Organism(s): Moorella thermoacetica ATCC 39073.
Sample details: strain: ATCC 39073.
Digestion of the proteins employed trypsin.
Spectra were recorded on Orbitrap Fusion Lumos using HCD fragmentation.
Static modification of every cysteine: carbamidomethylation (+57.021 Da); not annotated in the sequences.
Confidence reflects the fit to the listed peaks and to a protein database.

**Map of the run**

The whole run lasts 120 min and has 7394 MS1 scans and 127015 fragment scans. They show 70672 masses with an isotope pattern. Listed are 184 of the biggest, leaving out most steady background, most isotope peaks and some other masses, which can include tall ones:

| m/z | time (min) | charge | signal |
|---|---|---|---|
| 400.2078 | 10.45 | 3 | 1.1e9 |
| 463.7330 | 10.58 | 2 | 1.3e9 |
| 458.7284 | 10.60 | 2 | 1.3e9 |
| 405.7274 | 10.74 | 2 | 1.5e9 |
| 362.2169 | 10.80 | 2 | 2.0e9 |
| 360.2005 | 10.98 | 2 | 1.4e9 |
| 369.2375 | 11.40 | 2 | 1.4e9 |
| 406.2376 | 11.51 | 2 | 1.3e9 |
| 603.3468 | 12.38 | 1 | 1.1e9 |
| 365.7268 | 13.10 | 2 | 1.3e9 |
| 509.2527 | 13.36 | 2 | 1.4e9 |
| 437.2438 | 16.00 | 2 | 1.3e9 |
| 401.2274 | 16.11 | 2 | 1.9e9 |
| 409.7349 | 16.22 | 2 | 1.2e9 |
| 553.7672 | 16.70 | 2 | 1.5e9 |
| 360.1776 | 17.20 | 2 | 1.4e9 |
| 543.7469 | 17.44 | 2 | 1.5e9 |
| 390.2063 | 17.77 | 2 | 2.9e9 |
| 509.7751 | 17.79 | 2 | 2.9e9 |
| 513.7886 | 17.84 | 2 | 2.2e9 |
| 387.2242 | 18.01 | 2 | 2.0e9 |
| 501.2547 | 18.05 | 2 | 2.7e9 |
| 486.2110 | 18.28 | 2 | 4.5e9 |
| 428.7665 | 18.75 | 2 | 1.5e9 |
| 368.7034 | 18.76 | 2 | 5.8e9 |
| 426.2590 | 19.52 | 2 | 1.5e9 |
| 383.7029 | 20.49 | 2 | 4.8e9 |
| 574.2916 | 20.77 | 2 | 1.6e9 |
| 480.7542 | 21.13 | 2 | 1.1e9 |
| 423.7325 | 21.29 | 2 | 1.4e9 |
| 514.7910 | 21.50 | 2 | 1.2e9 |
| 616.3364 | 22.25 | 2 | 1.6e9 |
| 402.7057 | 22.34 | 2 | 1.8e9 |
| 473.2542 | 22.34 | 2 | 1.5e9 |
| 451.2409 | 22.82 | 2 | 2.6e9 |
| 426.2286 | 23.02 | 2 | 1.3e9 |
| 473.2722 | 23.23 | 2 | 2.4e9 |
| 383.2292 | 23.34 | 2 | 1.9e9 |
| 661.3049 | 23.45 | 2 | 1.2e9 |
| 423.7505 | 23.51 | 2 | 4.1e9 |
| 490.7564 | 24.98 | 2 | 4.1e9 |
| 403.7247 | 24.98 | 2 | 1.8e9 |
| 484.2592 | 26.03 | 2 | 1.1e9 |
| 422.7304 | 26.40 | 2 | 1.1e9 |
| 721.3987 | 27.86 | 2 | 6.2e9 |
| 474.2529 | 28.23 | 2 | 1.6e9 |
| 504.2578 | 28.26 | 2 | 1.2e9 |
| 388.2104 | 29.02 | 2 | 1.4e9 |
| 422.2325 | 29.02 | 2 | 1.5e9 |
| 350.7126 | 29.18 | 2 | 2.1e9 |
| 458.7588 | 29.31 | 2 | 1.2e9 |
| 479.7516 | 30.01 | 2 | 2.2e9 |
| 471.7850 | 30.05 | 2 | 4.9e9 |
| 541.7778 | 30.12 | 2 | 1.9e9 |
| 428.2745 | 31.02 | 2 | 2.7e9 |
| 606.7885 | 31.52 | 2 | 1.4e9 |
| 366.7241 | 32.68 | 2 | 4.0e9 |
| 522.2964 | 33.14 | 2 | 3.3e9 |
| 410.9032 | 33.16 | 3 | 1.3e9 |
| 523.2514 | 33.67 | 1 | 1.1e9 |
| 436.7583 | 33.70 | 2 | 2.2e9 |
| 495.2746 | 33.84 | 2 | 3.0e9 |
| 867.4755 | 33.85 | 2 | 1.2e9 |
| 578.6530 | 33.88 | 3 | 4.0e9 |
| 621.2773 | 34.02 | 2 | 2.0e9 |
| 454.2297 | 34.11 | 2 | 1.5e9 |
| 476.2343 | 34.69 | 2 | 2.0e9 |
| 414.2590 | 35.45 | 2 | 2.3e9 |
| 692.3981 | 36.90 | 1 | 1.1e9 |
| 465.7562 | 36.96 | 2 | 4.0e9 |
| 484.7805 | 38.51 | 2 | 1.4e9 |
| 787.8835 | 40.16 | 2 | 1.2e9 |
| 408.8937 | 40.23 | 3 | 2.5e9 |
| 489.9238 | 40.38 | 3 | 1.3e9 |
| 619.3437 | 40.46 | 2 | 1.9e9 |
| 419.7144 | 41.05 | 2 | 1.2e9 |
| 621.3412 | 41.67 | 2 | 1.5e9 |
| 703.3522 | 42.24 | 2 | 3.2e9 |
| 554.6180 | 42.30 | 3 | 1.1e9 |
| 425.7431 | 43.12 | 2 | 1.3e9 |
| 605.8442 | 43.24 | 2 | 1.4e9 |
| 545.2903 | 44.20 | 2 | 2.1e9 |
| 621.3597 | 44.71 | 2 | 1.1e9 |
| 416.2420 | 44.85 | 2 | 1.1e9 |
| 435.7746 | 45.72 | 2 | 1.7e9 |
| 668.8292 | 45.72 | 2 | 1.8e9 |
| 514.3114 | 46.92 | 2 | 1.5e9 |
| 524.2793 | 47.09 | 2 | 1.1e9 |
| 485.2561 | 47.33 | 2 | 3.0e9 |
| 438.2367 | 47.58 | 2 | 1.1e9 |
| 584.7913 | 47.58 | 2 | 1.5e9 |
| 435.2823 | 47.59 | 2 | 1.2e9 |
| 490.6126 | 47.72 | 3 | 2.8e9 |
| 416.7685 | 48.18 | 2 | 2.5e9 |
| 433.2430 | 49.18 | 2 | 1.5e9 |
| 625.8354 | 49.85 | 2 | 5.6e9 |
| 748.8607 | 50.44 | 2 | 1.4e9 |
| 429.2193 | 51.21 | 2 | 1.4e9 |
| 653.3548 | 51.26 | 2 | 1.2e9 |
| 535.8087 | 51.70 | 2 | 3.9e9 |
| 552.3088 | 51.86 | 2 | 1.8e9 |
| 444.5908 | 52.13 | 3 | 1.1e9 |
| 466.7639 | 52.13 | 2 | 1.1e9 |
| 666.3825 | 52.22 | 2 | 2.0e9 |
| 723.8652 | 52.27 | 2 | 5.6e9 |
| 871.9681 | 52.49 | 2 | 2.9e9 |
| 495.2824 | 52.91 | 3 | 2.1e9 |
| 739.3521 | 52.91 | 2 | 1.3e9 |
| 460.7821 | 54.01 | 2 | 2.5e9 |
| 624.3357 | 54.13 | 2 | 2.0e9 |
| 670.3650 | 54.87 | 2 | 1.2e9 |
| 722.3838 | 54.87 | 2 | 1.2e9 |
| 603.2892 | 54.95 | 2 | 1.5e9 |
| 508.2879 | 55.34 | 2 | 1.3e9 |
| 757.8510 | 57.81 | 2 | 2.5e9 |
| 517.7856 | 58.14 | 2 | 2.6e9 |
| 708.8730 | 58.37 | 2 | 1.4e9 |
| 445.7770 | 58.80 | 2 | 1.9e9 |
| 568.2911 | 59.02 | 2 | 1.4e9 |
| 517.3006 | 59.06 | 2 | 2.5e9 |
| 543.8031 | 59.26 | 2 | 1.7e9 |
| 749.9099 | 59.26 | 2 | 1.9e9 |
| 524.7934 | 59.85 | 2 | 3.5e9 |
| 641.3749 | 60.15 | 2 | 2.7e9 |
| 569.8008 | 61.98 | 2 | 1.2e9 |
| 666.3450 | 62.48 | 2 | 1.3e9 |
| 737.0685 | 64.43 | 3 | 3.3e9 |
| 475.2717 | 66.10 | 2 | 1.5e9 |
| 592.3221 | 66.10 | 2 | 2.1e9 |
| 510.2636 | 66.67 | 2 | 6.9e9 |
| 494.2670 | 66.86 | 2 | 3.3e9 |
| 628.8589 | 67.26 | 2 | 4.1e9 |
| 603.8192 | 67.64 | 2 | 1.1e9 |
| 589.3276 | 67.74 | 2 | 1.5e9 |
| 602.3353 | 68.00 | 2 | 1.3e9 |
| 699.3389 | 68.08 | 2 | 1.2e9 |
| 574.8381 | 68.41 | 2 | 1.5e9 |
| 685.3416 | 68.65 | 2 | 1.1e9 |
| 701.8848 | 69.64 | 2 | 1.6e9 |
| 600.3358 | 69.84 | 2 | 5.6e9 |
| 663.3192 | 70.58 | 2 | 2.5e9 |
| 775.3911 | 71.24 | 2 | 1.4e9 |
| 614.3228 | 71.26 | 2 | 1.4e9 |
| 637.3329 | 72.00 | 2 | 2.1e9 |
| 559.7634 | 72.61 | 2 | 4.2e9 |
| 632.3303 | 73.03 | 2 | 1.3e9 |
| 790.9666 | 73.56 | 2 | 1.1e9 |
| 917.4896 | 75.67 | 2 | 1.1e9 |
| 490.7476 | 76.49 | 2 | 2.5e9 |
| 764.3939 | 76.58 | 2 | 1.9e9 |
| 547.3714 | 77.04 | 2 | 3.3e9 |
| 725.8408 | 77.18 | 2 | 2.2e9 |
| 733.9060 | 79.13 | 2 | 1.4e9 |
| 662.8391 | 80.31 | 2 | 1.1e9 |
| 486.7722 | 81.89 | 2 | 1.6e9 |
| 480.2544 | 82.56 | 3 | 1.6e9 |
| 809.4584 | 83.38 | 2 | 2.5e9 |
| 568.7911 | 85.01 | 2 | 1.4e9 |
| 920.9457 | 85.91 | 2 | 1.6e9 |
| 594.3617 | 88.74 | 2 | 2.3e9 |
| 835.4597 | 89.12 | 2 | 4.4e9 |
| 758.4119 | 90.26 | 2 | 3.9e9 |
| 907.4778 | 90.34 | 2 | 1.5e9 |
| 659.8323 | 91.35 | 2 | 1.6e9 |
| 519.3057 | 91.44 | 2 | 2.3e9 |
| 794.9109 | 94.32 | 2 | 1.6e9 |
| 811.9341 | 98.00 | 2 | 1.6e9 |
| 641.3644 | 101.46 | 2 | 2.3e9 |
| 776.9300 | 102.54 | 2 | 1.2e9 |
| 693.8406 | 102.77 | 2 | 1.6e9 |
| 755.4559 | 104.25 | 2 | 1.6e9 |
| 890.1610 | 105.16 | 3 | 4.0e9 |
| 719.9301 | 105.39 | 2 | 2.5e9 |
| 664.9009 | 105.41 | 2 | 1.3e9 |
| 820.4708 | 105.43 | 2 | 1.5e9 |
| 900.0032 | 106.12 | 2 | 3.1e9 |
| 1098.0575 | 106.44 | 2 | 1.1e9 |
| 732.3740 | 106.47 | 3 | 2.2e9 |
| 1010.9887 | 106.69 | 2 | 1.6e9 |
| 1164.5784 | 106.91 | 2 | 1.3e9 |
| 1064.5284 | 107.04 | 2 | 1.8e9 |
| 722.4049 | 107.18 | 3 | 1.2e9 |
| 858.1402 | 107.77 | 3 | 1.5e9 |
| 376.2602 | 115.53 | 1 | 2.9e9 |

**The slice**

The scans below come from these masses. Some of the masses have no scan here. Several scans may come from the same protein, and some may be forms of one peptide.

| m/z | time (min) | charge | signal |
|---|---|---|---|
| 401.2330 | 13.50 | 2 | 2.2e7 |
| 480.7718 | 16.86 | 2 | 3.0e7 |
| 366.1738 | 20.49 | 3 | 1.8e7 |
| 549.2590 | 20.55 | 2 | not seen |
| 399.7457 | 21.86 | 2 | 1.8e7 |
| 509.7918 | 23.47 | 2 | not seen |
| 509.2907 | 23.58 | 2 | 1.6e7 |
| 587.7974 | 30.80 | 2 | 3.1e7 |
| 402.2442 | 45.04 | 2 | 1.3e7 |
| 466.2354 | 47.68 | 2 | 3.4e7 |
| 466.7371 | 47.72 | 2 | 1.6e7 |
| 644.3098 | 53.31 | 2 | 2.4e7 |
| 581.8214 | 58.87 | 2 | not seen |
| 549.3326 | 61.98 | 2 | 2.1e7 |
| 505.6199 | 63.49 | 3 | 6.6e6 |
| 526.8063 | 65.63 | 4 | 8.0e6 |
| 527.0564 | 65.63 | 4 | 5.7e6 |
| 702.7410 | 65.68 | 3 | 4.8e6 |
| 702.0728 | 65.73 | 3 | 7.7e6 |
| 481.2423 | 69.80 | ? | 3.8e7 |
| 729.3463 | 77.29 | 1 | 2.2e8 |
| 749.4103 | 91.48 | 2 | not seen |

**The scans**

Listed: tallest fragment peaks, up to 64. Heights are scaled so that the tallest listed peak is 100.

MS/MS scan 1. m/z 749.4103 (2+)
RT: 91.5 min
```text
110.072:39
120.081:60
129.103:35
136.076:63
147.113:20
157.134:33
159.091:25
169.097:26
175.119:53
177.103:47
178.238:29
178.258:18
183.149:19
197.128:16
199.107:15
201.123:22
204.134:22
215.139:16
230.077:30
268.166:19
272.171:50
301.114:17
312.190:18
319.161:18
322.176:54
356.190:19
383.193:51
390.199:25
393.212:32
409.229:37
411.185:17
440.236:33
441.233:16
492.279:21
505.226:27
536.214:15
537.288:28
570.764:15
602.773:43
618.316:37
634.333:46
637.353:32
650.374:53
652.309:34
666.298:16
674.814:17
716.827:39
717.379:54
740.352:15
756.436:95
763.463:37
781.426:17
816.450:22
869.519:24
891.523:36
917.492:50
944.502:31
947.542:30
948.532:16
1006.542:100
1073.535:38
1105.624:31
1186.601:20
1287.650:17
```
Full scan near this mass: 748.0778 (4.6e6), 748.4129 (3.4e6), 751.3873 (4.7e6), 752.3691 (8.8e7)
Identified fragments:
175.119 → y1 +R
272.171 → y2 +P
409.229 → y3 +H
537.288 → y4 +Q
650.374 → y5 +L
763.463 → y6 +L
891.523 → y7 +Q
1006.542 → y8 +D
1105.624 → y9 +V
637.353 → y11 2+ +PA
322.176 → b3 +[Gln->pyro-Glu]-QLP
393.212 → b4 +A
492.279 → b5 +V
944.502 → b9-NH3
197.128 → a2
268.166 → internal-PAV
383.193 → internal-PAVD
110.072 → imm. H
Best candidate: [Gln->pyro-Glu]-QLPAVDQLLQHPR
ID confidence: 0.99
Other candidates: none found
Source protein: L-seryl-tRNA(Sec) selenium transferase (selA, Q2RFK3)
Apparently also in the isolation window: GFDNFTVVLDADGK (2+, m/z 749.37): y1 147.113, y2 204.134, y3 319.161, y4 390.199, y5 505.226, y7 717.379, y8 816.450, y9 917.492

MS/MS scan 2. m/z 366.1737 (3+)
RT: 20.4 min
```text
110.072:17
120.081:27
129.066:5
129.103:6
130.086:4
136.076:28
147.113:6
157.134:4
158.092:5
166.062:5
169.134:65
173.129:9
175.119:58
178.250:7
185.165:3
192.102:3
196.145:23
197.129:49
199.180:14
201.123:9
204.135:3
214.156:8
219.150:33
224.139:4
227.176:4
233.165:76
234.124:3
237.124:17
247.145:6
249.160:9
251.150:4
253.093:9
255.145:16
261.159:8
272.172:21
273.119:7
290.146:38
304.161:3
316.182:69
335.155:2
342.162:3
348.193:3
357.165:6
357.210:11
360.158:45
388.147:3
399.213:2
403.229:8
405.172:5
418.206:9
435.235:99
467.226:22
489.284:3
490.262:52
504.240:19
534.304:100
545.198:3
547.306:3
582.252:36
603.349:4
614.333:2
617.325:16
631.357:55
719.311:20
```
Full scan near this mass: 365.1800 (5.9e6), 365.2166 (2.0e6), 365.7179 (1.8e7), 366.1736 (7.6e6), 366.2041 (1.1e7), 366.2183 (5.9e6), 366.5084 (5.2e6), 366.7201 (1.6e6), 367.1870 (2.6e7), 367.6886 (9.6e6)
Identified fragments:
175.119 → y1 +R
304.161 → y2 +E
467.226 → y3 +Y
582.252 → y4 +D
719.311 → y5 +H
360.158 → y5 2+
158.092 → y1-NH3
237.124 → a2
545.198 → internal-HDYE
110.072 → imm. H
136.076 → imm. Y
Best candidate: TYIHDYER
ID confidence: 0.99
Other candidates: none found
Source protein: L-seryl-tRNA(Sec) selenium transferase (selA, Q2RFK3)

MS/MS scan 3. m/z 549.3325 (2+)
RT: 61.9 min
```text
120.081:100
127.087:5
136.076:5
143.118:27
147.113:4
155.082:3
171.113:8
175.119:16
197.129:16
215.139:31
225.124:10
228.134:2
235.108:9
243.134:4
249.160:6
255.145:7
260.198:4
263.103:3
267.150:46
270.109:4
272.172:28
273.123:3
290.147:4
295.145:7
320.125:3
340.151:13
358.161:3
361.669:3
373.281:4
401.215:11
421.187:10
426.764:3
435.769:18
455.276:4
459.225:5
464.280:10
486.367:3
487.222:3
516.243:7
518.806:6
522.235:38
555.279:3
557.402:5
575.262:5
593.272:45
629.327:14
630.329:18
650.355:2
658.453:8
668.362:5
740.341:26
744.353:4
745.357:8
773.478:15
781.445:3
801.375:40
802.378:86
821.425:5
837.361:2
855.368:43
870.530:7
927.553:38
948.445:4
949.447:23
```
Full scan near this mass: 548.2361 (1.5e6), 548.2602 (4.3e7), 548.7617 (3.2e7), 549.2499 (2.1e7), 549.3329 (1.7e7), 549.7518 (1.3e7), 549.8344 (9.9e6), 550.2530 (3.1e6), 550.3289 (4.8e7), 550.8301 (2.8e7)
Identified fragments:
147.113 → y1 +K
260.198 → y2 +L
373.281 → y3 +L
486.367 → y4 +L
557.402 → y5 +A
658.453 → y6 +T
773.478 → y7 +D
870.530 → y8 +P
435.769 → y8 2+
927.553 → y9 +G
464.280 → y9 2+
171.113 → b2 +AV
228.134 → b3 +G
426.764 → y8-H2O 2+
455.276 → y9-H2O 2+
143.118 → a2
Best candidate: AVGPDTALLLK
ID confidence: 0.99
Other candidates: none found
Source protein: L-seryl-tRNA(Sec) selenium transferase (selA, Q2RFK3)
Apparently also in the isolation window: FFGDLDEPR (2+, m/z 548.26): y1 175.119, y2 272.172, b2 295.145, y3 401.215, y4 516.243, y5 629.327, y6 744.353, y7 801.375, y8 948.445

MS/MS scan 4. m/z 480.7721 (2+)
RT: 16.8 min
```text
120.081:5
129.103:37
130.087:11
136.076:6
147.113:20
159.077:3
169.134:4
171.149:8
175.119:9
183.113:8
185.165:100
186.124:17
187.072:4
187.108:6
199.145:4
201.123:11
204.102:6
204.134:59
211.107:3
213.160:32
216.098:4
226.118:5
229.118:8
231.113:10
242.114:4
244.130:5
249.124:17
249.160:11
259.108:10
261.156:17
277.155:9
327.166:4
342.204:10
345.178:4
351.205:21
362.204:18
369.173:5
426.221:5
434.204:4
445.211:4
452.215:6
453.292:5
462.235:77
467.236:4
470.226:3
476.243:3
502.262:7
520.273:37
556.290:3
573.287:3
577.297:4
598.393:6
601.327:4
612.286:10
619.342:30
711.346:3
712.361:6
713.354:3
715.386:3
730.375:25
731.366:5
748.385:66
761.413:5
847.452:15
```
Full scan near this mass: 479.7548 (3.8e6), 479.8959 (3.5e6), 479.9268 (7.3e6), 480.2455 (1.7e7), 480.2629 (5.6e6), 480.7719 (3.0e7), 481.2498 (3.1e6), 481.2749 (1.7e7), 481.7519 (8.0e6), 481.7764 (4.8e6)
Identified fragments:
147.113 → y1 +K
261.156 → y2 +N
362.204 → y3 +T
520.273 → y5 +GT
619.342 → y6 +V
748.385 → y7 +E
847.452 → y8 +V
213.160 → b2 +LV
342.204 → b3 +E
129.103 → y1-H2O
130.087 → y1-NH3
244.130 → y2-NH3
345.178 → y3-NH3
502.262 → y5-H2O
601.327 → y6-H2O
730.375 → y7-H2O
185.165 → a2
159.077 → internal-GT
201.123 → internal-VE-CO
211.107 → internal-VE-H2O
216.098 → internal-TN
229.118 → internal-VE
Best candidate: LVEVGTTNK
ID confidence: 0.99
Other candidates: none found
Source protein: L-seryl-tRNA(Sec) selenium transferase (selA, Q2RFK3)

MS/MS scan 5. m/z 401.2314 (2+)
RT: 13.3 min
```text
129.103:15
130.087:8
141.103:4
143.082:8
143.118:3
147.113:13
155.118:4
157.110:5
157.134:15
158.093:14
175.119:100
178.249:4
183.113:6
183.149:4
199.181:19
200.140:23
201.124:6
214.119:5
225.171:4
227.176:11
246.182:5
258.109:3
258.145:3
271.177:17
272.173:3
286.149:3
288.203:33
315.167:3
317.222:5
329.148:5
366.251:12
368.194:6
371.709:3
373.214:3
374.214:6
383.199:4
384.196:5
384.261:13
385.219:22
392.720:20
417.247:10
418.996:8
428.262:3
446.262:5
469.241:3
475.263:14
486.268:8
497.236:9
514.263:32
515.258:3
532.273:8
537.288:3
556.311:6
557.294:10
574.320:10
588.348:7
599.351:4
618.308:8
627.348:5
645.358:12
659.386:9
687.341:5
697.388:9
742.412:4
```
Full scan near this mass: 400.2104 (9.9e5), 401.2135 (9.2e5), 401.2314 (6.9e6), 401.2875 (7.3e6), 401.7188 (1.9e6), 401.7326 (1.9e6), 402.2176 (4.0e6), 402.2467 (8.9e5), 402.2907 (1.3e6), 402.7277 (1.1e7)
Identified fragments:
175.119 → y1 +R
374.214 → y4 +AAG
475.263 → y5 +T
588.348 → y6 +L
659.386 → y7 +A
143.082 → b2 +AA
214.119 → b3 +A
627.348 → b8
157.110 → y1-H2O
158.093 → y1-NH3
286.149 → y3-NH3
599.351 → a8
392.720 → parent-NH3 2+
Best candidate: AAALTAAGR
ID confidence: 0.98
Other candidates: none found
Source protein: L-seryl-tRNA(Sec) selenium transferase (selA, Q2RFK3)

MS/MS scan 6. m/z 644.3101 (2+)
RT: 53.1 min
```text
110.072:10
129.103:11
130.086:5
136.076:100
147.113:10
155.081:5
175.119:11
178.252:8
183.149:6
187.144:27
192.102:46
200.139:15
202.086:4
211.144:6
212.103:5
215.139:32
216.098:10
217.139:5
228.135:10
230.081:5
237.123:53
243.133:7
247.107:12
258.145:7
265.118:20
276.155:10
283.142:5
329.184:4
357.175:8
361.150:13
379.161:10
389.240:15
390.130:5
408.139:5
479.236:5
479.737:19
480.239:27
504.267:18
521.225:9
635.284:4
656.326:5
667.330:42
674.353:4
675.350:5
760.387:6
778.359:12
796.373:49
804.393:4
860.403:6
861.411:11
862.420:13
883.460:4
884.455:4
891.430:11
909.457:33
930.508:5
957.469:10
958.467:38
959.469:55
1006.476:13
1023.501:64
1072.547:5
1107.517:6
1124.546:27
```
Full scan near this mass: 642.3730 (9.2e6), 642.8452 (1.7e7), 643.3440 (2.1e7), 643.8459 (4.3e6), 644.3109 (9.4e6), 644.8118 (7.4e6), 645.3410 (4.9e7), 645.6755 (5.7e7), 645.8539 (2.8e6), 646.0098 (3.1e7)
Identified fragments:
147.113 → y1 +K
276.155 → y2 +E
389.240 → y3 +L
504.267 → y4 +D
667.330 → y5 +Y
796.373 → y6 +E
909.457 → y7 +L
1023.501 → y8 +N
1124.546 → y9 +T
265.118 → b2 +YT
379.161 → b3 +N
129.103 → y1-H2O
130.086 → y1-NH3
258.145 → y2-H2O
778.359 → y6-H2O
1006.476 → y8-NH3
1107.517 → y9-NH3
247.107 → b2-H2O
361.150 → b3-H2O
237.123 → a2
200.139 → internal-NL-CO
215.139 → internal-LE-CO
216.098 → internal-TN
228.135 → internal-NL
243.133 → internal-LE
329.184 → internal-TNL
357.175 → internal-NLE
390.130 → internal-EYD-H2O
408.139 → internal-EYD
521.225 → internal-LEYD
136.076 → imm. Y
Best candidate: YTNLEYDLEK
ID confidence: 0.99
Other candidates: none found
Source protein: L-seryl-tRNA(Sec) selenium transferase (selA, Q2RFK3)

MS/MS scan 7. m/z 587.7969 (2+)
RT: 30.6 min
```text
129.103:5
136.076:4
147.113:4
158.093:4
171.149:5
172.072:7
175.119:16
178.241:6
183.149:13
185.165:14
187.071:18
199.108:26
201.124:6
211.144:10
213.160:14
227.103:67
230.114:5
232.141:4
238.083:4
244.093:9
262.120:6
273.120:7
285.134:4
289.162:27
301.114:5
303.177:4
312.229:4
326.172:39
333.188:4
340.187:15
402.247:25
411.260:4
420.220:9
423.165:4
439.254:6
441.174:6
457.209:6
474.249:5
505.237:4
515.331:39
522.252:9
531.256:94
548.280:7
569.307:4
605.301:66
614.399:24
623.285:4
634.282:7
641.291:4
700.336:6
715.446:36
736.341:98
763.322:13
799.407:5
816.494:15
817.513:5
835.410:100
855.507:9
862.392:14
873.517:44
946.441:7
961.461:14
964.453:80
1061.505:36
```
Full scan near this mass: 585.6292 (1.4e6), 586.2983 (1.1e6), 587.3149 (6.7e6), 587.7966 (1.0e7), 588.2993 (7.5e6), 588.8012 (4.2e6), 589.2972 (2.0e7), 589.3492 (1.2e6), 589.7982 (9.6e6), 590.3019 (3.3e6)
Identified fragments:
175.119 → y1 +R
333.188 → y3 +GT
420.220 → y4 +S
548.280 → y5 +Q
605.301 → y6 +G
736.341 → y7 +M
835.410 → y8 +V
964.453 → y9 +E
1061.505 → y10 +P
531.256 → y10 2+
211.144 → b2 +IP
340.187 → b3 +E
439.254 → b4 +V
158.093 → y1-NH3
946.441 → y9-H2O
522.252 → y10-H2O 2+
183.149 → a2
411.260 → a4
199.108 → internal-PE-CO
227.103 → internal-PE
273.120 → internal-GQS
326.172 → internal-PEV
457.209 → internal-PEVM
Best candidate: IPEVMGQSGTR
ID confidence: 0.99
Other candidates: none found
Source protein: L-seryl-tRNA(Sec) selenium transferase (selA, Q2RFK3)
Apparently also in the isolation window: GGGEGTTVIIGGR (2+, m/z 587.31): b3 172.072, y2 232.141, y3 289.162, b4 301.114, y4 402.247, y5 515.331, y6 614.399, y7 715.446, y8 816.494, y9 873.517

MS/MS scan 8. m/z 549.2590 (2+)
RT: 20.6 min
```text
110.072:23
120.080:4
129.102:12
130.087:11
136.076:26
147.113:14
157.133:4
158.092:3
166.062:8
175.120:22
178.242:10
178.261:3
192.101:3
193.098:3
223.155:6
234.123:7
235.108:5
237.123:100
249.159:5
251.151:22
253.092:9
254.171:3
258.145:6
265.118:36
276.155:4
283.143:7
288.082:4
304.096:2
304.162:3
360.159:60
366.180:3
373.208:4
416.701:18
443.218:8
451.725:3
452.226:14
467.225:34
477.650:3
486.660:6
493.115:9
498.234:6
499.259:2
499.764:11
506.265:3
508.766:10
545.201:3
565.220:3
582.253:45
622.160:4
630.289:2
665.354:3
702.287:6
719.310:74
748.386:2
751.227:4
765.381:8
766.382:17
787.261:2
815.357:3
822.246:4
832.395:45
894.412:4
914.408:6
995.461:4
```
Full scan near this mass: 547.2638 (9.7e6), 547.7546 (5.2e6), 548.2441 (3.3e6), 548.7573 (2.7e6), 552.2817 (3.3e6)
Identified fragments:
175.120 → y1 +R
304.162 → y2 +E
467.225 → y3 +Y
582.253 → y4 +D
719.310 → y5 +H
360.159 → y5 2+
832.395 → y6 +I
416.701 → y6 2+
995.461 → y7 +Y
498.234 → y7 2+
265.118 → b2 +TY
630.289 → b5 +IHD
158.092 → y1-NH3
565.220 → y4-NH3
702.287 → y5-NH3
237.123 → a2
223.155 → internal-IH-CO
251.151 → internal-IH
253.092 → internal-HD
366.180 → internal-IHD
545.201 → internal-HDYE
110.072 → imm. H
136.076 → imm. Y
Best candidate: TYIHDYER via the M+1 peak
ID confidence: 0.99
Other candidates: none found
Source protein: L-seryl-tRNA(Sec) selenium transferase (selA, Q2RFK3)

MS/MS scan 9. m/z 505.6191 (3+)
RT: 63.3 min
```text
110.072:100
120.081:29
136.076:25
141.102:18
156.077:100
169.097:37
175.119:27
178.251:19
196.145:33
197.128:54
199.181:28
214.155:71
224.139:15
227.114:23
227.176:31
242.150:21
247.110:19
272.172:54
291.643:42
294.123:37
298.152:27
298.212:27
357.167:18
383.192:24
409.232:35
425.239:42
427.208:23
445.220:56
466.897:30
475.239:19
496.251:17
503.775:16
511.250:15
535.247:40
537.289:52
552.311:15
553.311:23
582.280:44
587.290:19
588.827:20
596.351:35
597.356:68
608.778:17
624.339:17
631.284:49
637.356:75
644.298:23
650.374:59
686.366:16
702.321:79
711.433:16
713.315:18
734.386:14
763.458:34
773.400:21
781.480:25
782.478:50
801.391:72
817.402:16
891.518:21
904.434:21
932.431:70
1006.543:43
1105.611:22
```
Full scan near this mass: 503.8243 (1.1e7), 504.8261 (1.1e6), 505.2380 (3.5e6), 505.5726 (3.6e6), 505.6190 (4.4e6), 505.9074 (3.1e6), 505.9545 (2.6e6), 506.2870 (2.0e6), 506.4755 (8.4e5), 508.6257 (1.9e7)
Relative to scan 1, this peptide measures about 17.03 Da heavier. Recurring here: that scan's y3, y4, y5, y6, y7, y8, y9 and y11 2+.
Identified fragments:
175.119 → y1 +R
272.172 → y2 +P
409.232 → y3 +H
537.289 → y4 +Q
650.374 → y5 +L
763.458 → y6 +L
891.518 → y7 +Q
1006.543 → y8 +D
503.775 → y8 2+
1105.611 → y9 +V
553.311 → y9 2+
588.827 → y10 2+ +A
637.356 → y11 2+ +P
425.239 → y11 3+
242.150 → b2 +QL
624.339 → b6
224.139 → b2-H2O
734.386 → b7-H2O
214.155 → a2
383.192 → internal-PAVD
511.250 → internal-PAVDQ
110.072 → imm. H
Best candidate: QLPAVDQLLQHPR
ID confidence: 0.99
Other candidates: none found
Source protein: L-seryl-tRNA(Sec) selenium transferase (selA, Q2RFK3)

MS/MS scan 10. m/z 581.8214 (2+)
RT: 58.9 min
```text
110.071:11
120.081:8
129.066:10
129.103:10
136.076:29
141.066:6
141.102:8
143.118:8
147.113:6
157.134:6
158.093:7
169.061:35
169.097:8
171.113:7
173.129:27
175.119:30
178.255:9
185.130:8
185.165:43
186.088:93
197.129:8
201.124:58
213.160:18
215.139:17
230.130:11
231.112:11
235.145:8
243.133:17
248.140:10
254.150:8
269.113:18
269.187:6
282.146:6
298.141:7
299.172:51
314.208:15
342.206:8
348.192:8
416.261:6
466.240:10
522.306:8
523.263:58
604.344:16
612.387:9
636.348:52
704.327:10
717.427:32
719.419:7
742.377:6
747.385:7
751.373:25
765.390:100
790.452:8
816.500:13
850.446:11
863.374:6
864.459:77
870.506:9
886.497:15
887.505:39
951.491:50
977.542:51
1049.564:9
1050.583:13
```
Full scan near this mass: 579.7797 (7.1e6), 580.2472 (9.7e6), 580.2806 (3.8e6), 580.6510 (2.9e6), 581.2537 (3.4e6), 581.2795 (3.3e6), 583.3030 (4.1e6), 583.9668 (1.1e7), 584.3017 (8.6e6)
Identified fragments:
175.119 → y1 +R
466.240 → y4 +GSF
523.263 → y5 +G
636.348 → y6 +I
765.390 → y7 +E
864.459 → y8 +V
977.542 → y9 +L
186.088 → b2 +GQ
299.172 → b3 +L
747.385 → y7-H2O
169.061 → b2-NH3
282.146 → b3-NH3
158.093 → a2
143.118 → internal-IG-CO
171.113 → internal-IG
185.165 → internal-LV-CO
213.160 → internal-LV
215.139 → internal-EI-CO
243.133 → internal-EI
342.206 → internal-LVE
120.081 → imm. F
Best candidate: GQLVEIGGSFR
ID confidence: 0.90
Other candidates: none found
Source protein: L-seryl-tRNA(Sec) selenium transferase (selA, Q2RFK3)

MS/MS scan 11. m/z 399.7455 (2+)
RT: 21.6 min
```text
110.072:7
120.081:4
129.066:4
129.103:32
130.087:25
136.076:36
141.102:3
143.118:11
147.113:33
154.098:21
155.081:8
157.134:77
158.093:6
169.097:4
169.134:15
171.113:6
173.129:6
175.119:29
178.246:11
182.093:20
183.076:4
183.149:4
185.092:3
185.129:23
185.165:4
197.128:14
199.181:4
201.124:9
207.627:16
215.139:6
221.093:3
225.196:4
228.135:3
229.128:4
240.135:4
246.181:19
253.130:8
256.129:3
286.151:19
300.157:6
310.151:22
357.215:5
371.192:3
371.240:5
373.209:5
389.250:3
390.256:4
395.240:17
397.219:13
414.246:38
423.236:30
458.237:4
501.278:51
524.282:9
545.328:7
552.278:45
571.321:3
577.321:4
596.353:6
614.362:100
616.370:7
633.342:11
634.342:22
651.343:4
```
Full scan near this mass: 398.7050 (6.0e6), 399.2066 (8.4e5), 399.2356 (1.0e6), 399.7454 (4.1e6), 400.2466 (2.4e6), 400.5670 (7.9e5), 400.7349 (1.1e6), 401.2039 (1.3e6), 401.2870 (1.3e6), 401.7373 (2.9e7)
Identified fragments:
175.119 → y1 +R
414.246 → y4 +PAA
207.627 → y4 2+
501.278 → y5 +S
614.362 → y6 +L
185.129 → b2 +AI
158.093 → y1-NH3
229.128 → y2-NH3
397.219 → y4-NH3
596.353 → y6-H2O
157.134 → a2
240.135 → internal-PAA
256.129 → internal-SPA
Best candidate: AILSPAAR
ID confidence: 0.95
Other candidates: none found
Source protein: L-seryl-tRNA(Sec) selenium transferase (selA, Q2RFK3)

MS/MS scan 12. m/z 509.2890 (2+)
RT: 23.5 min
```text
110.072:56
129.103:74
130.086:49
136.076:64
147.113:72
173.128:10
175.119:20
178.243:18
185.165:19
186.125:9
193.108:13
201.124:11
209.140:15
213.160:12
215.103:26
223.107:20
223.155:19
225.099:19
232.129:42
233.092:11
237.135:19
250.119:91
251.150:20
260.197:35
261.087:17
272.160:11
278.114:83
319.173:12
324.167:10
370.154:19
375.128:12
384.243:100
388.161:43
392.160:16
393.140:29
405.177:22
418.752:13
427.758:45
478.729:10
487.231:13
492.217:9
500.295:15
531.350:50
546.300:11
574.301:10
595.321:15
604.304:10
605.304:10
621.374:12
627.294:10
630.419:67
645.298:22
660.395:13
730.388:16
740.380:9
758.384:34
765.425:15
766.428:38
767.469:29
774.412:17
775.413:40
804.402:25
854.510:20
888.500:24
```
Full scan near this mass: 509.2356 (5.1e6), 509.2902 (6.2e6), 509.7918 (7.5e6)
Identified fragments:
147.113 → y1 +K
260.197 → y2 +L
531.350 → y5 +TGL
630.419 → y6 +V
384.243 → y7 2+ +H
854.510 → y8 +S
427.758 → y8 2+
388.161 → b3 +YSH
487.231 → b4 +V
645.298 → b6 +TG
758.384 → b7 +L
129.103 → y1-H2O
130.086 → y1-NH3
418.752 → y8-H2O 2+
233.092 → b2-H2O
370.154 → b3-H2O
627.294 → b6-H2O
740.380 → b7-H2O
223.107 → a2
730.388 → a7
173.128 → internal-VT-CO
201.124 → internal-VT
209.140 → internal-HV-CO
225.099 → internal-SH
237.135 → internal-HV
272.160 → internal-TGL
324.167 → internal-SHV
110.072 → imm. H
136.076 → imm. Y
Best candidate: YSHVTGLLK
ID confidence: 0.99
Other candidates: none found
Source protein: L-seryl-tRNA(Sec) selenium transferase (selA, Q2RFK3)

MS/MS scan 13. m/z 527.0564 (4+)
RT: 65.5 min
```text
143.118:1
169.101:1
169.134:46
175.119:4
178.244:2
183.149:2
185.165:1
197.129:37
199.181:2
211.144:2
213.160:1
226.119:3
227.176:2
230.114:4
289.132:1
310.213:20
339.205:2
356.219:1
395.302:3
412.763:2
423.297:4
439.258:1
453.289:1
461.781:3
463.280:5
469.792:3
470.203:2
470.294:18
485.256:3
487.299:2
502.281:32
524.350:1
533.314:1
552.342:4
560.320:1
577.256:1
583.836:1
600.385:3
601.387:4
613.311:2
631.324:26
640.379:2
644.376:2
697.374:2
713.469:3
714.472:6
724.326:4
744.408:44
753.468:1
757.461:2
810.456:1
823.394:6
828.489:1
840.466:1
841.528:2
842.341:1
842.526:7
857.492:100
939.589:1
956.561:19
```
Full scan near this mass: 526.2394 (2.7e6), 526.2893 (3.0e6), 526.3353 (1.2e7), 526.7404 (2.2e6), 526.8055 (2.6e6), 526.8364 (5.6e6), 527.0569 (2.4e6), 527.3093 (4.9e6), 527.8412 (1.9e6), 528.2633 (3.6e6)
Identified fragments:
175.119 → y1 +R
560.320 → y5
697.374 → y6 +H
810.456 → y7 +L
533.314 → y10 2+ +GVV
583.836 → y11 2+ +T
640.379 → b6
753.468 → b7 +I
956.561 → y18-H2O 2+
Best candidate: SSLRPVINATGVVLHTNLGR via the M+1 peak
ID confidence: 0.90
Other candidates: none found
Source protein: L-seryl-tRNA(Sec) selenium transferase (selA, Q2RFK3)

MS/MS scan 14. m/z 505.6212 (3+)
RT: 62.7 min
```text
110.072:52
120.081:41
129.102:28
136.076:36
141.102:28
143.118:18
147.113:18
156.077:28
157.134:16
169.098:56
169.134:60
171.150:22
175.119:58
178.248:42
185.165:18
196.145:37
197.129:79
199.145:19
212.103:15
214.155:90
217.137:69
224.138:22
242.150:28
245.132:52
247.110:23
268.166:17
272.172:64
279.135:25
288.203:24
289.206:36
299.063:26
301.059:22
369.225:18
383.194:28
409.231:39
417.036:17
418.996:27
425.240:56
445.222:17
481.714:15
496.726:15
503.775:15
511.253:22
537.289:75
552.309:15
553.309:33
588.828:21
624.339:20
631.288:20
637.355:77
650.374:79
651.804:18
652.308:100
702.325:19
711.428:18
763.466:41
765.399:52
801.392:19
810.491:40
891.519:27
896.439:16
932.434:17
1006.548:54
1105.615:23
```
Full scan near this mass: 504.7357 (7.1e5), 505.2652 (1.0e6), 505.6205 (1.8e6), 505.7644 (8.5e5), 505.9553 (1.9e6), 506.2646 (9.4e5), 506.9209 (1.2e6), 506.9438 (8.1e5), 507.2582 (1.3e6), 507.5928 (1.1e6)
The same precursor as scan 9. Recurring here: scan 9's y7, y8, y8 2+, y9, y9 2+, y10 2+, y11 2+ and y11 3+.
Identified fragments:
175.119 → y1 +R
272.172 → y2 +P
409.231 → y3 +H
537.289 → y4 +Q
650.374 → y5 +L
763.466 → y6 +L
891.519 → y7 +Q
1006.548 → y8 +D
503.775 → y8 2+
1105.615 → y9 +V
553.309 → y9 2+
588.828 → y10 2+ +A
637.355 → y11 2+ +P
425.240 → y11 3+
242.150 → b2 +QL
624.339 → b6
224.138 → b2-H2O
214.155 → a2
268.166 → internal-PAV
383.194 → internal-PAVD
511.253 → internal-PAVDQ
110.072 → imm. H
Best candidate: QLPAVDQLLQHPR
ID confidence: 0.99
Other candidates: none found
Source protein: L-seryl-tRNA(Sec) selenium transferase (selA, Q2RFK3)

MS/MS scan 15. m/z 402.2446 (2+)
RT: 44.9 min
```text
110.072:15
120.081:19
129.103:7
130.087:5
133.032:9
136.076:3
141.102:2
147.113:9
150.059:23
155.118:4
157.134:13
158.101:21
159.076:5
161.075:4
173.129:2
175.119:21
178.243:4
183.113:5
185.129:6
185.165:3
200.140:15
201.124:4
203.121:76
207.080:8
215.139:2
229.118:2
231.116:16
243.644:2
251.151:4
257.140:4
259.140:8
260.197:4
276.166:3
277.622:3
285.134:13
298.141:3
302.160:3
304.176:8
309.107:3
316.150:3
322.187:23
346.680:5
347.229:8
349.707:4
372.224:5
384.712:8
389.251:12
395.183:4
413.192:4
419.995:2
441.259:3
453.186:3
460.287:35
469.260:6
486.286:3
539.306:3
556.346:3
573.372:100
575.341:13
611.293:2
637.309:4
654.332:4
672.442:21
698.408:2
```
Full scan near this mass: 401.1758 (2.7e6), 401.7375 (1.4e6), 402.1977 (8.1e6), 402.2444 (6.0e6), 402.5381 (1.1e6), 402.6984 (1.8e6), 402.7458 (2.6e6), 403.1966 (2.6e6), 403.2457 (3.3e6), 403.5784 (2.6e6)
Identified fragments:
175.119 → y1 +R
276.166 → y2 +T
389.251 → y3 +L
460.287 → y4 +A
573.372 → y5 +L
672.442 → y6 +V
231.116 → b2 +MV
259.140 → y2-NH3
372.224 → y3-NH3
556.346 → y5-NH3
203.121 → a2
157.134 → internal-LA-CO
185.129 → internal-LA
215.139 → internal-LT
Best candidate: MVLALTR
ID confidence: 0.99
Other candidates: none found
Source protein: L-seryl-tRNA(Sec) selenium transferase (selA, Q2RFK3)

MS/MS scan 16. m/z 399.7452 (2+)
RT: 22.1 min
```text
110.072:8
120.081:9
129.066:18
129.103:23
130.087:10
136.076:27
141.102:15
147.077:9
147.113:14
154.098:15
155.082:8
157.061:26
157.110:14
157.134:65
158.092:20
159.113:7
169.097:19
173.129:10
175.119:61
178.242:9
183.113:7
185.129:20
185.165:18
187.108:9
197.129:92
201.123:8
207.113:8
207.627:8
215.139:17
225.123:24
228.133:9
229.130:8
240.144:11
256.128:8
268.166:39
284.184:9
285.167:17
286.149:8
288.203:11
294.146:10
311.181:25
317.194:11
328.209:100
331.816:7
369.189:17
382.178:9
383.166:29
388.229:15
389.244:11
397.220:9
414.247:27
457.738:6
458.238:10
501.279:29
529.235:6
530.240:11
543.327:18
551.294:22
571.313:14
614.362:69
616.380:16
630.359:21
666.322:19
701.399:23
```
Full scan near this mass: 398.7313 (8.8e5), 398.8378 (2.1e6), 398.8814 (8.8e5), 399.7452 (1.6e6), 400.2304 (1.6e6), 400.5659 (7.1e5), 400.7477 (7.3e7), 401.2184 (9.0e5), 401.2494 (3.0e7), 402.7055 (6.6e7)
The same precursor as scan 11 and at about the same time. Recurring here: scan 11's b2, y1, y4, y4 2+, y5 and y6.
Identified fragments:
175.119 → y1 +R
317.194 → y3 +AA
414.247 → y4 +P
207.627 → y4 2+
501.279 → y5 +S
614.362 → y6 +L
185.129 → b2 +AI
157.110 → y1-H2O
158.092 → y1-NH3
229.130 → y2-NH3
397.220 → y4-NH3
157.134 → a2
256.128 → internal-SPA
Best candidate: AILSPAAR
ID confidence: 0.98
Other candidates: none found
Source protein: L-seryl-tRNA(Sec) selenium transferase (selA, Q2RFK3)

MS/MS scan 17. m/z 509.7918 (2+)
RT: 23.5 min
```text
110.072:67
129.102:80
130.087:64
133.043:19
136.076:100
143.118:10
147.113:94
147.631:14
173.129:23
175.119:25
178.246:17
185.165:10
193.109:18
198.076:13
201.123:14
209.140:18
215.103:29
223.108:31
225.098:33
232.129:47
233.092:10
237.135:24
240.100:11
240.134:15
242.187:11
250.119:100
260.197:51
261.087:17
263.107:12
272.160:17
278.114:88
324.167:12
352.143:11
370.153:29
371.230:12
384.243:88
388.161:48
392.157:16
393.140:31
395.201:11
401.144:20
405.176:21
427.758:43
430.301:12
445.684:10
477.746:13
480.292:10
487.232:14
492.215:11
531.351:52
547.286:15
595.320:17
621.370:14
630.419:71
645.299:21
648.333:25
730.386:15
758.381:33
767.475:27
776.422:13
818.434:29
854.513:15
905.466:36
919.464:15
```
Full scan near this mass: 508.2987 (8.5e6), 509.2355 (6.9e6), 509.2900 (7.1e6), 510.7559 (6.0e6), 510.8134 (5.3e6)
Identified fragments:
147.113 → y1 +K
260.197 → y2 +L
430.301 → y4 +GL
531.351 → y5 +T
630.419 → y6 +V
767.475 → y7 +H
384.243 → y7 2+
854.513 → y8 +S
427.758 → y8 2+
388.161 → b3 +YSH
487.232 → b4 +V
645.299 → b6 +TG
758.381 → b7 +L
129.102 → y1-H2O
130.087 → y1-NH3
242.187 → y2-H2O
233.092 → b2-H2O
370.153 → b3-H2O
223.108 → a2
730.386 → a7
173.129 → internal-VT-CO
201.123 → internal-VT
209.140 → internal-HV-CO
225.098 → internal-SH
237.135 → internal-HV
272.160 → internal-TGL
324.167 → internal-SHV
371.230 → internal-VTGL
395.201 → internal-HVTG
110.072 → imm. H
136.076 → imm. Y
Best candidate: YSHVTGLLK via the M+1 peak
ID confidence: 0.99
Other candidates: none found
Source protein: L-seryl-tRNA(Sec) selenium transferase (selA, Q2RFK3)

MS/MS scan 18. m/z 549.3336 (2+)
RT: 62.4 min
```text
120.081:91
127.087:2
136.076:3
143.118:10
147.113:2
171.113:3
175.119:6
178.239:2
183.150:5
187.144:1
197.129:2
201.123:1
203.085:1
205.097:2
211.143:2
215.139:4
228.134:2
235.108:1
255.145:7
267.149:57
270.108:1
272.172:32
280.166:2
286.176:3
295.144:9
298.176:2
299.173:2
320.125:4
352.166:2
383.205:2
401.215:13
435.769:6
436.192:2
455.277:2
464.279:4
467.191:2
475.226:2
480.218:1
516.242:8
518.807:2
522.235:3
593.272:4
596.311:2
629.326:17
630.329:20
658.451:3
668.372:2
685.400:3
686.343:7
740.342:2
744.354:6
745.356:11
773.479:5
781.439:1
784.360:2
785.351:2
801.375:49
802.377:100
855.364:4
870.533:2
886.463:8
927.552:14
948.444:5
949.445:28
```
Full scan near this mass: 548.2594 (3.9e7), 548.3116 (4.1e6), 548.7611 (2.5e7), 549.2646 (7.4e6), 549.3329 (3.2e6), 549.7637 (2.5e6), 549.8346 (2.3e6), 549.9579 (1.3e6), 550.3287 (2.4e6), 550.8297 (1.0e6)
Same precursor as scan 3. The peaks in common include scan 3's b3, y1, y6, y7, y8, y8 2+, y9 and y9 2+.
Identified fragments:
147.113 → y1 +K
658.451 → y6
773.479 → y7 +D
870.533 → y8 +P
435.769 → y8 2+
927.552 → y9 +G
464.279 → y9 2+
171.113 → b2 +AV
228.134 → b3 +G
455.277 → y9-H2O 2+
143.118 → a2
Best candidate: AVGPDTALLLK
ID confidence: 0.90
Other candidates: none found
Source protein: L-seryl-tRNA(Sec) selenium transferase (selA, Q2RFK3)
Apparently also in the isolation window: FFGDLDEPR (2+, m/z 548.26): y1 175.119, y2 272.172, b2 295.144, b3 352.166, y3 401.215, b4 467.191, y4 516.242, y5 629.326, y6 744.354, y7 801.375, y8 948.444

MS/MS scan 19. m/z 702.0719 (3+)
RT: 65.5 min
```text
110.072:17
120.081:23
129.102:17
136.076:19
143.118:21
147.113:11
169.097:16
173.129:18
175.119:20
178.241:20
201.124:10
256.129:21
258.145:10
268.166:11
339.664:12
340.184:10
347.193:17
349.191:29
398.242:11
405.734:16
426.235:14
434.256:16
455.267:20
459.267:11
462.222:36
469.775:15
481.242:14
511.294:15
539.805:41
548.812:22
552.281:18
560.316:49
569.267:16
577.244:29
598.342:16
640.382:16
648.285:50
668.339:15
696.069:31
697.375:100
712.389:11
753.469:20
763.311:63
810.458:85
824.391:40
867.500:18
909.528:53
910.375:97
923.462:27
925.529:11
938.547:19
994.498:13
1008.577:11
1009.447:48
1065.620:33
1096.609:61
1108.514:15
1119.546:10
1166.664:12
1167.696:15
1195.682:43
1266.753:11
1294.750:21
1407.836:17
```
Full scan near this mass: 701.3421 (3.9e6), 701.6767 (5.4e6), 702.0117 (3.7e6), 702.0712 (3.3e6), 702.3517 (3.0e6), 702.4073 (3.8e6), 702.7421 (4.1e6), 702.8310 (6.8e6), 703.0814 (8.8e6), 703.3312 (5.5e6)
Identified fragments:
175.119 → y1 +R
459.267 → y4 +NLG
560.316 → y5 +T
697.375 → y6 +H
349.191 → y6 2+
810.458 → y7 +L
405.734 → y7 2+
909.528 → y8 +V
455.267 → y8 2+
1065.620 → y10 +GV
1166.664 → y11 +T
640.382 → b6
753.469 → b7 +I
867.500 → b8 +N
434.256 → b8 2+
938.547 → b9 +A
469.775 → b9 2+
1096.609 → b11 +TG
548.812 → b11 2+
1195.682 → b12 +V
598.342 → b12 2+
1294.750 → b13 +V
1407.836 → b14 +L
340.184 → y6-H2O 2+
511.294 → b10-H2O 2+
539.805 → b11-H2O 2+
1266.753 → a13
696.069 → parent-H2O 3+
173.129 → internal-SL-CO
201.124 → internal-SL
258.145 → internal-TGV
398.242 → internal-VINA
110.072 → imm. H
Best candidate: SSLRPVINATGVVLHTNLGR
ID confidence: 0.99
Other candidates: none found
Source protein: L-seryl-tRNA(Sec) selenium transferase (selA, Q2RFK3)

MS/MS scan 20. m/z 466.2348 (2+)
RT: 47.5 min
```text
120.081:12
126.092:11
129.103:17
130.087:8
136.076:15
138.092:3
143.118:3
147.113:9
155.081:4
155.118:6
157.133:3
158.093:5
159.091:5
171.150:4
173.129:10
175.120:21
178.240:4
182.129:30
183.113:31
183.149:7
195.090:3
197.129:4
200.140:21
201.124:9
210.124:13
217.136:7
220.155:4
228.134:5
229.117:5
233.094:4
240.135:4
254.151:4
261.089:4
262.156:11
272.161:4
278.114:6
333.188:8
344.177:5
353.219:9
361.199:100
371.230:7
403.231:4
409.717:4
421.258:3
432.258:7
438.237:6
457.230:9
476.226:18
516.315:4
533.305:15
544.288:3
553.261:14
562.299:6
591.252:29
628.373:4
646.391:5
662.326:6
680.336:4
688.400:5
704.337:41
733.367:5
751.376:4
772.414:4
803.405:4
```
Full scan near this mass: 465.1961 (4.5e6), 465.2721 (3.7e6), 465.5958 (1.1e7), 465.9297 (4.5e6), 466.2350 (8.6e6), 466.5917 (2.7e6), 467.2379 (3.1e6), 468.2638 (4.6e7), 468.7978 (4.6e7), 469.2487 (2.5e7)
Identified fragments:
175.120 → y1 +R
361.199 → y2 +W
476.226 → y3 +D
591.252 → y4 +D
704.337 → y5 +L
803.405 → y6 +V
228.134 → b2 +QV
158.093 → y1-NH3
210.124 → b2-H2O
438.237 → b4-H2O
553.261 → b5-H2O
200.140 → a2
457.230 → parent-H2O 2+
201.124 → internal-LD-CO
229.117 → internal-LD
159.091 → imm. W
Best candidate: QVLDDWR
ID confidence: 0.99
Other candidates: none found
Source protein: L-seryl-tRNA(Sec) selenium transferase (selA, Q2RFK3)

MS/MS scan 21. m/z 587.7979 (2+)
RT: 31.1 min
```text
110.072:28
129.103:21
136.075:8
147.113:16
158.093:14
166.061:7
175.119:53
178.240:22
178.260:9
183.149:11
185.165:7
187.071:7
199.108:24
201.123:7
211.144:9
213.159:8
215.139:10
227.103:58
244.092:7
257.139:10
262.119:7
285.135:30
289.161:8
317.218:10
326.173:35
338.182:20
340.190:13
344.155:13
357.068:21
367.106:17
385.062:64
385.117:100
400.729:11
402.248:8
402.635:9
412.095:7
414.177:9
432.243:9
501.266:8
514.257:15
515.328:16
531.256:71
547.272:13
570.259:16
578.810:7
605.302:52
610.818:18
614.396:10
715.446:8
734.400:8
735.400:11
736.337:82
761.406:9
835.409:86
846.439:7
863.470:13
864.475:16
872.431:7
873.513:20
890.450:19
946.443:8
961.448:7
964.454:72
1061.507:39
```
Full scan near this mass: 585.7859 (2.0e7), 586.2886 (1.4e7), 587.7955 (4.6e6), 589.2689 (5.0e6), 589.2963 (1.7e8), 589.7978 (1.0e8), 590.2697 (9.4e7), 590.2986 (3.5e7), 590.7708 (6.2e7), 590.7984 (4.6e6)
The same precursor as scan 7 and at about the same time. Shared peaks include scan 7's b3, y1, y6, y7, y8, y9, y10 and y10 2+.
Identified fragments:
175.119 → y1 +R
605.302 → y6
736.337 → y7 +M
835.409 → y8 +V
964.454 → y9 +E
1061.507 → y10 +P
531.256 → y10 2+
211.144 → b2 +IP
340.190 → b3 +E
158.093 → y1-NH3
946.443 → y9-H2O
183.149 → a2
326.173 → internal-PEV
Best candidate: IPEVMGQSGTR
ID confidence: 0.99
Other candidates: none found
Source protein: L-seryl-tRNA(Sec) selenium transferase (selA, Q2RFK3)
Apparently also in the isolation window: GGGEGTTVIIGGR (2+, m/z 587.31): y3 289.161, y4 402.248, y5 515.328, y6 614.396, y7 715.446, y9 873.513

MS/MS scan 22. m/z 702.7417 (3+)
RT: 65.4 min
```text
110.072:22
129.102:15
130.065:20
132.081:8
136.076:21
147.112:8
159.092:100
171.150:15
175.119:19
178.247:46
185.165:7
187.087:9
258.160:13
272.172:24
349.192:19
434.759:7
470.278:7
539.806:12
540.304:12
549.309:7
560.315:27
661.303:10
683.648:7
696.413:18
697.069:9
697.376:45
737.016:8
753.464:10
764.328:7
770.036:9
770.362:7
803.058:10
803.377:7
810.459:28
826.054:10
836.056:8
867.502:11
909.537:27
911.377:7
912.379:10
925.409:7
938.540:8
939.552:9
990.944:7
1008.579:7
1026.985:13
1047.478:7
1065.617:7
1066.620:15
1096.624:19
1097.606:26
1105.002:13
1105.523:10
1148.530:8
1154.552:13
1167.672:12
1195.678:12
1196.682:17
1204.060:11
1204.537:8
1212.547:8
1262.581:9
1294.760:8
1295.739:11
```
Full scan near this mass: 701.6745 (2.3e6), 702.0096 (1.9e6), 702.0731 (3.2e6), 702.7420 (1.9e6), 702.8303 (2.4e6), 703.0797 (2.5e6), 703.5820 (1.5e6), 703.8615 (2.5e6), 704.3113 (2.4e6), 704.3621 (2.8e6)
Identified fragments:
175.119 → y1 +R
560.315 → y5
697.376 → y6 +H
349.192 → y6 2+
810.459 → y7 +L
909.537 → y8 +V
1065.617 → y10 +GV
753.464 → b7
867.502 → b8 +N
938.540 → b9 +A
1096.624 → b11 +TG
1195.678 → b12 +V
1294.760 → b13 +V
539.806 → b11-H2O 2+
540.304 → b11-NH3 2+
110.072 → imm. H
939.552 → b9 isotope
1066.620 → y10 isotope
1196.682 → b12 isotope
Best candidate: SSLRPVINATGVVLHTNLGR via the M+2 peak
ID confidence: 0.99
Other candidates: none found
Source protein: L-seryl-tRNA(Sec) selenium transferase (selA, Q2RFK3)

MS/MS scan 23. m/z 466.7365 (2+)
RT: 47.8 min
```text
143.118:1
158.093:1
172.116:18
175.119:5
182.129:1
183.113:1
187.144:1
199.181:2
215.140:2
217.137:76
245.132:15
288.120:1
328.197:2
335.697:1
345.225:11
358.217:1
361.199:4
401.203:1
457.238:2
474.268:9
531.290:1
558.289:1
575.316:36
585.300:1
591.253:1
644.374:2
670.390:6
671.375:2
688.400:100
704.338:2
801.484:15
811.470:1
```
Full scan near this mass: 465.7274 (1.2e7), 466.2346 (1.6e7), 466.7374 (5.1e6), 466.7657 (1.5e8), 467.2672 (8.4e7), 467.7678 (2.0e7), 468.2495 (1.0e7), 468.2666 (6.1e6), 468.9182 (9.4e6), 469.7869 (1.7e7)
Identified fragments:
175.119 → y1 +R
361.199 → y2 +W
591.253 → y4 +DD
704.338 → y5 +L
158.093 → y1-NH3
457.238 → parent-H2O 2+
Best candidate: QVLDDWR via the M+1 peak
ID confidence: 0.75
Other candidates: something unlisted 0.25
Source protein: L-seryl-tRNA(Sec) selenium transferase (selA, Q2RFK3), if the peptide is right

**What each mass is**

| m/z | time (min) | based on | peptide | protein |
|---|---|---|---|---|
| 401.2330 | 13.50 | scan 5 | AAALTAAGR | selA |
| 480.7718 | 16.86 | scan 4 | LVEVGTTNK | selA |
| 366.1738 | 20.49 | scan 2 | TYIHDYER | selA |
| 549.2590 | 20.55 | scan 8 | TYIHDYER via the M+1 peak | selA |
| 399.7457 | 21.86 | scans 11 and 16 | AILSPAAR | selA |
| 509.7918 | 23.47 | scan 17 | YSHVTGLLK via the M+1 peak | selA |
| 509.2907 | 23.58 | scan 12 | YSHVTGLLK | selA |
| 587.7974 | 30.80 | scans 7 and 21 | IPEVMGQSGTR | selA |
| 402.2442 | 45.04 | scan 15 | MVLALTR | selA |
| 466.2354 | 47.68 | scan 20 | QVLDDWR | selA |
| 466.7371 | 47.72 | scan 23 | QVLDDWR via the M+1 peak (uncertain) | selA, if the peptide is right |
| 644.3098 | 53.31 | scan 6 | YTNLEYDLEK | selA |
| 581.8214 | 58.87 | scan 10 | GQLVEIGGSFR | selA |
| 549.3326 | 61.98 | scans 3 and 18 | AVGPDTALLLK | selA |
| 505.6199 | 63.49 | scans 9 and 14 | QLPAVDQLLQHPR | selA |
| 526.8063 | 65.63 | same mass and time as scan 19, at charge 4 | SSLRPVINATGVVLHTNLGR | selA |
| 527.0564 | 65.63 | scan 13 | SSLRPVINATGVVLHTNLGR via the M+1 peak | selA |
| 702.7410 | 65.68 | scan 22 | SSLRPVINATGVVLHTNLGR via the M+2 peak | selA |
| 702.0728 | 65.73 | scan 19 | SSLRPVINATGVVLHTNLGR | selA |
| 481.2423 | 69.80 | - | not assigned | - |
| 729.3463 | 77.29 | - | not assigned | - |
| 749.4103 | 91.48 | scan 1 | [Gln->pyro-Glu]-QLPAVDQLLQHPR | selA |

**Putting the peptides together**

- Scans 1, 2, 3, 4, 5, 6, 7, 8, 9, 10, 11, 12, 13, 14, 15, 16, 17, 18, 19, 20, 21 and 22: 13 peptides of L-seryl-tRNA(Sec) selenium transferase (selA, Q2RFK3). These scans cover residues 9-21, 32-45, 75-121, 128-136 and 172-221 of its 470 residues. Scan 23 may belong here too.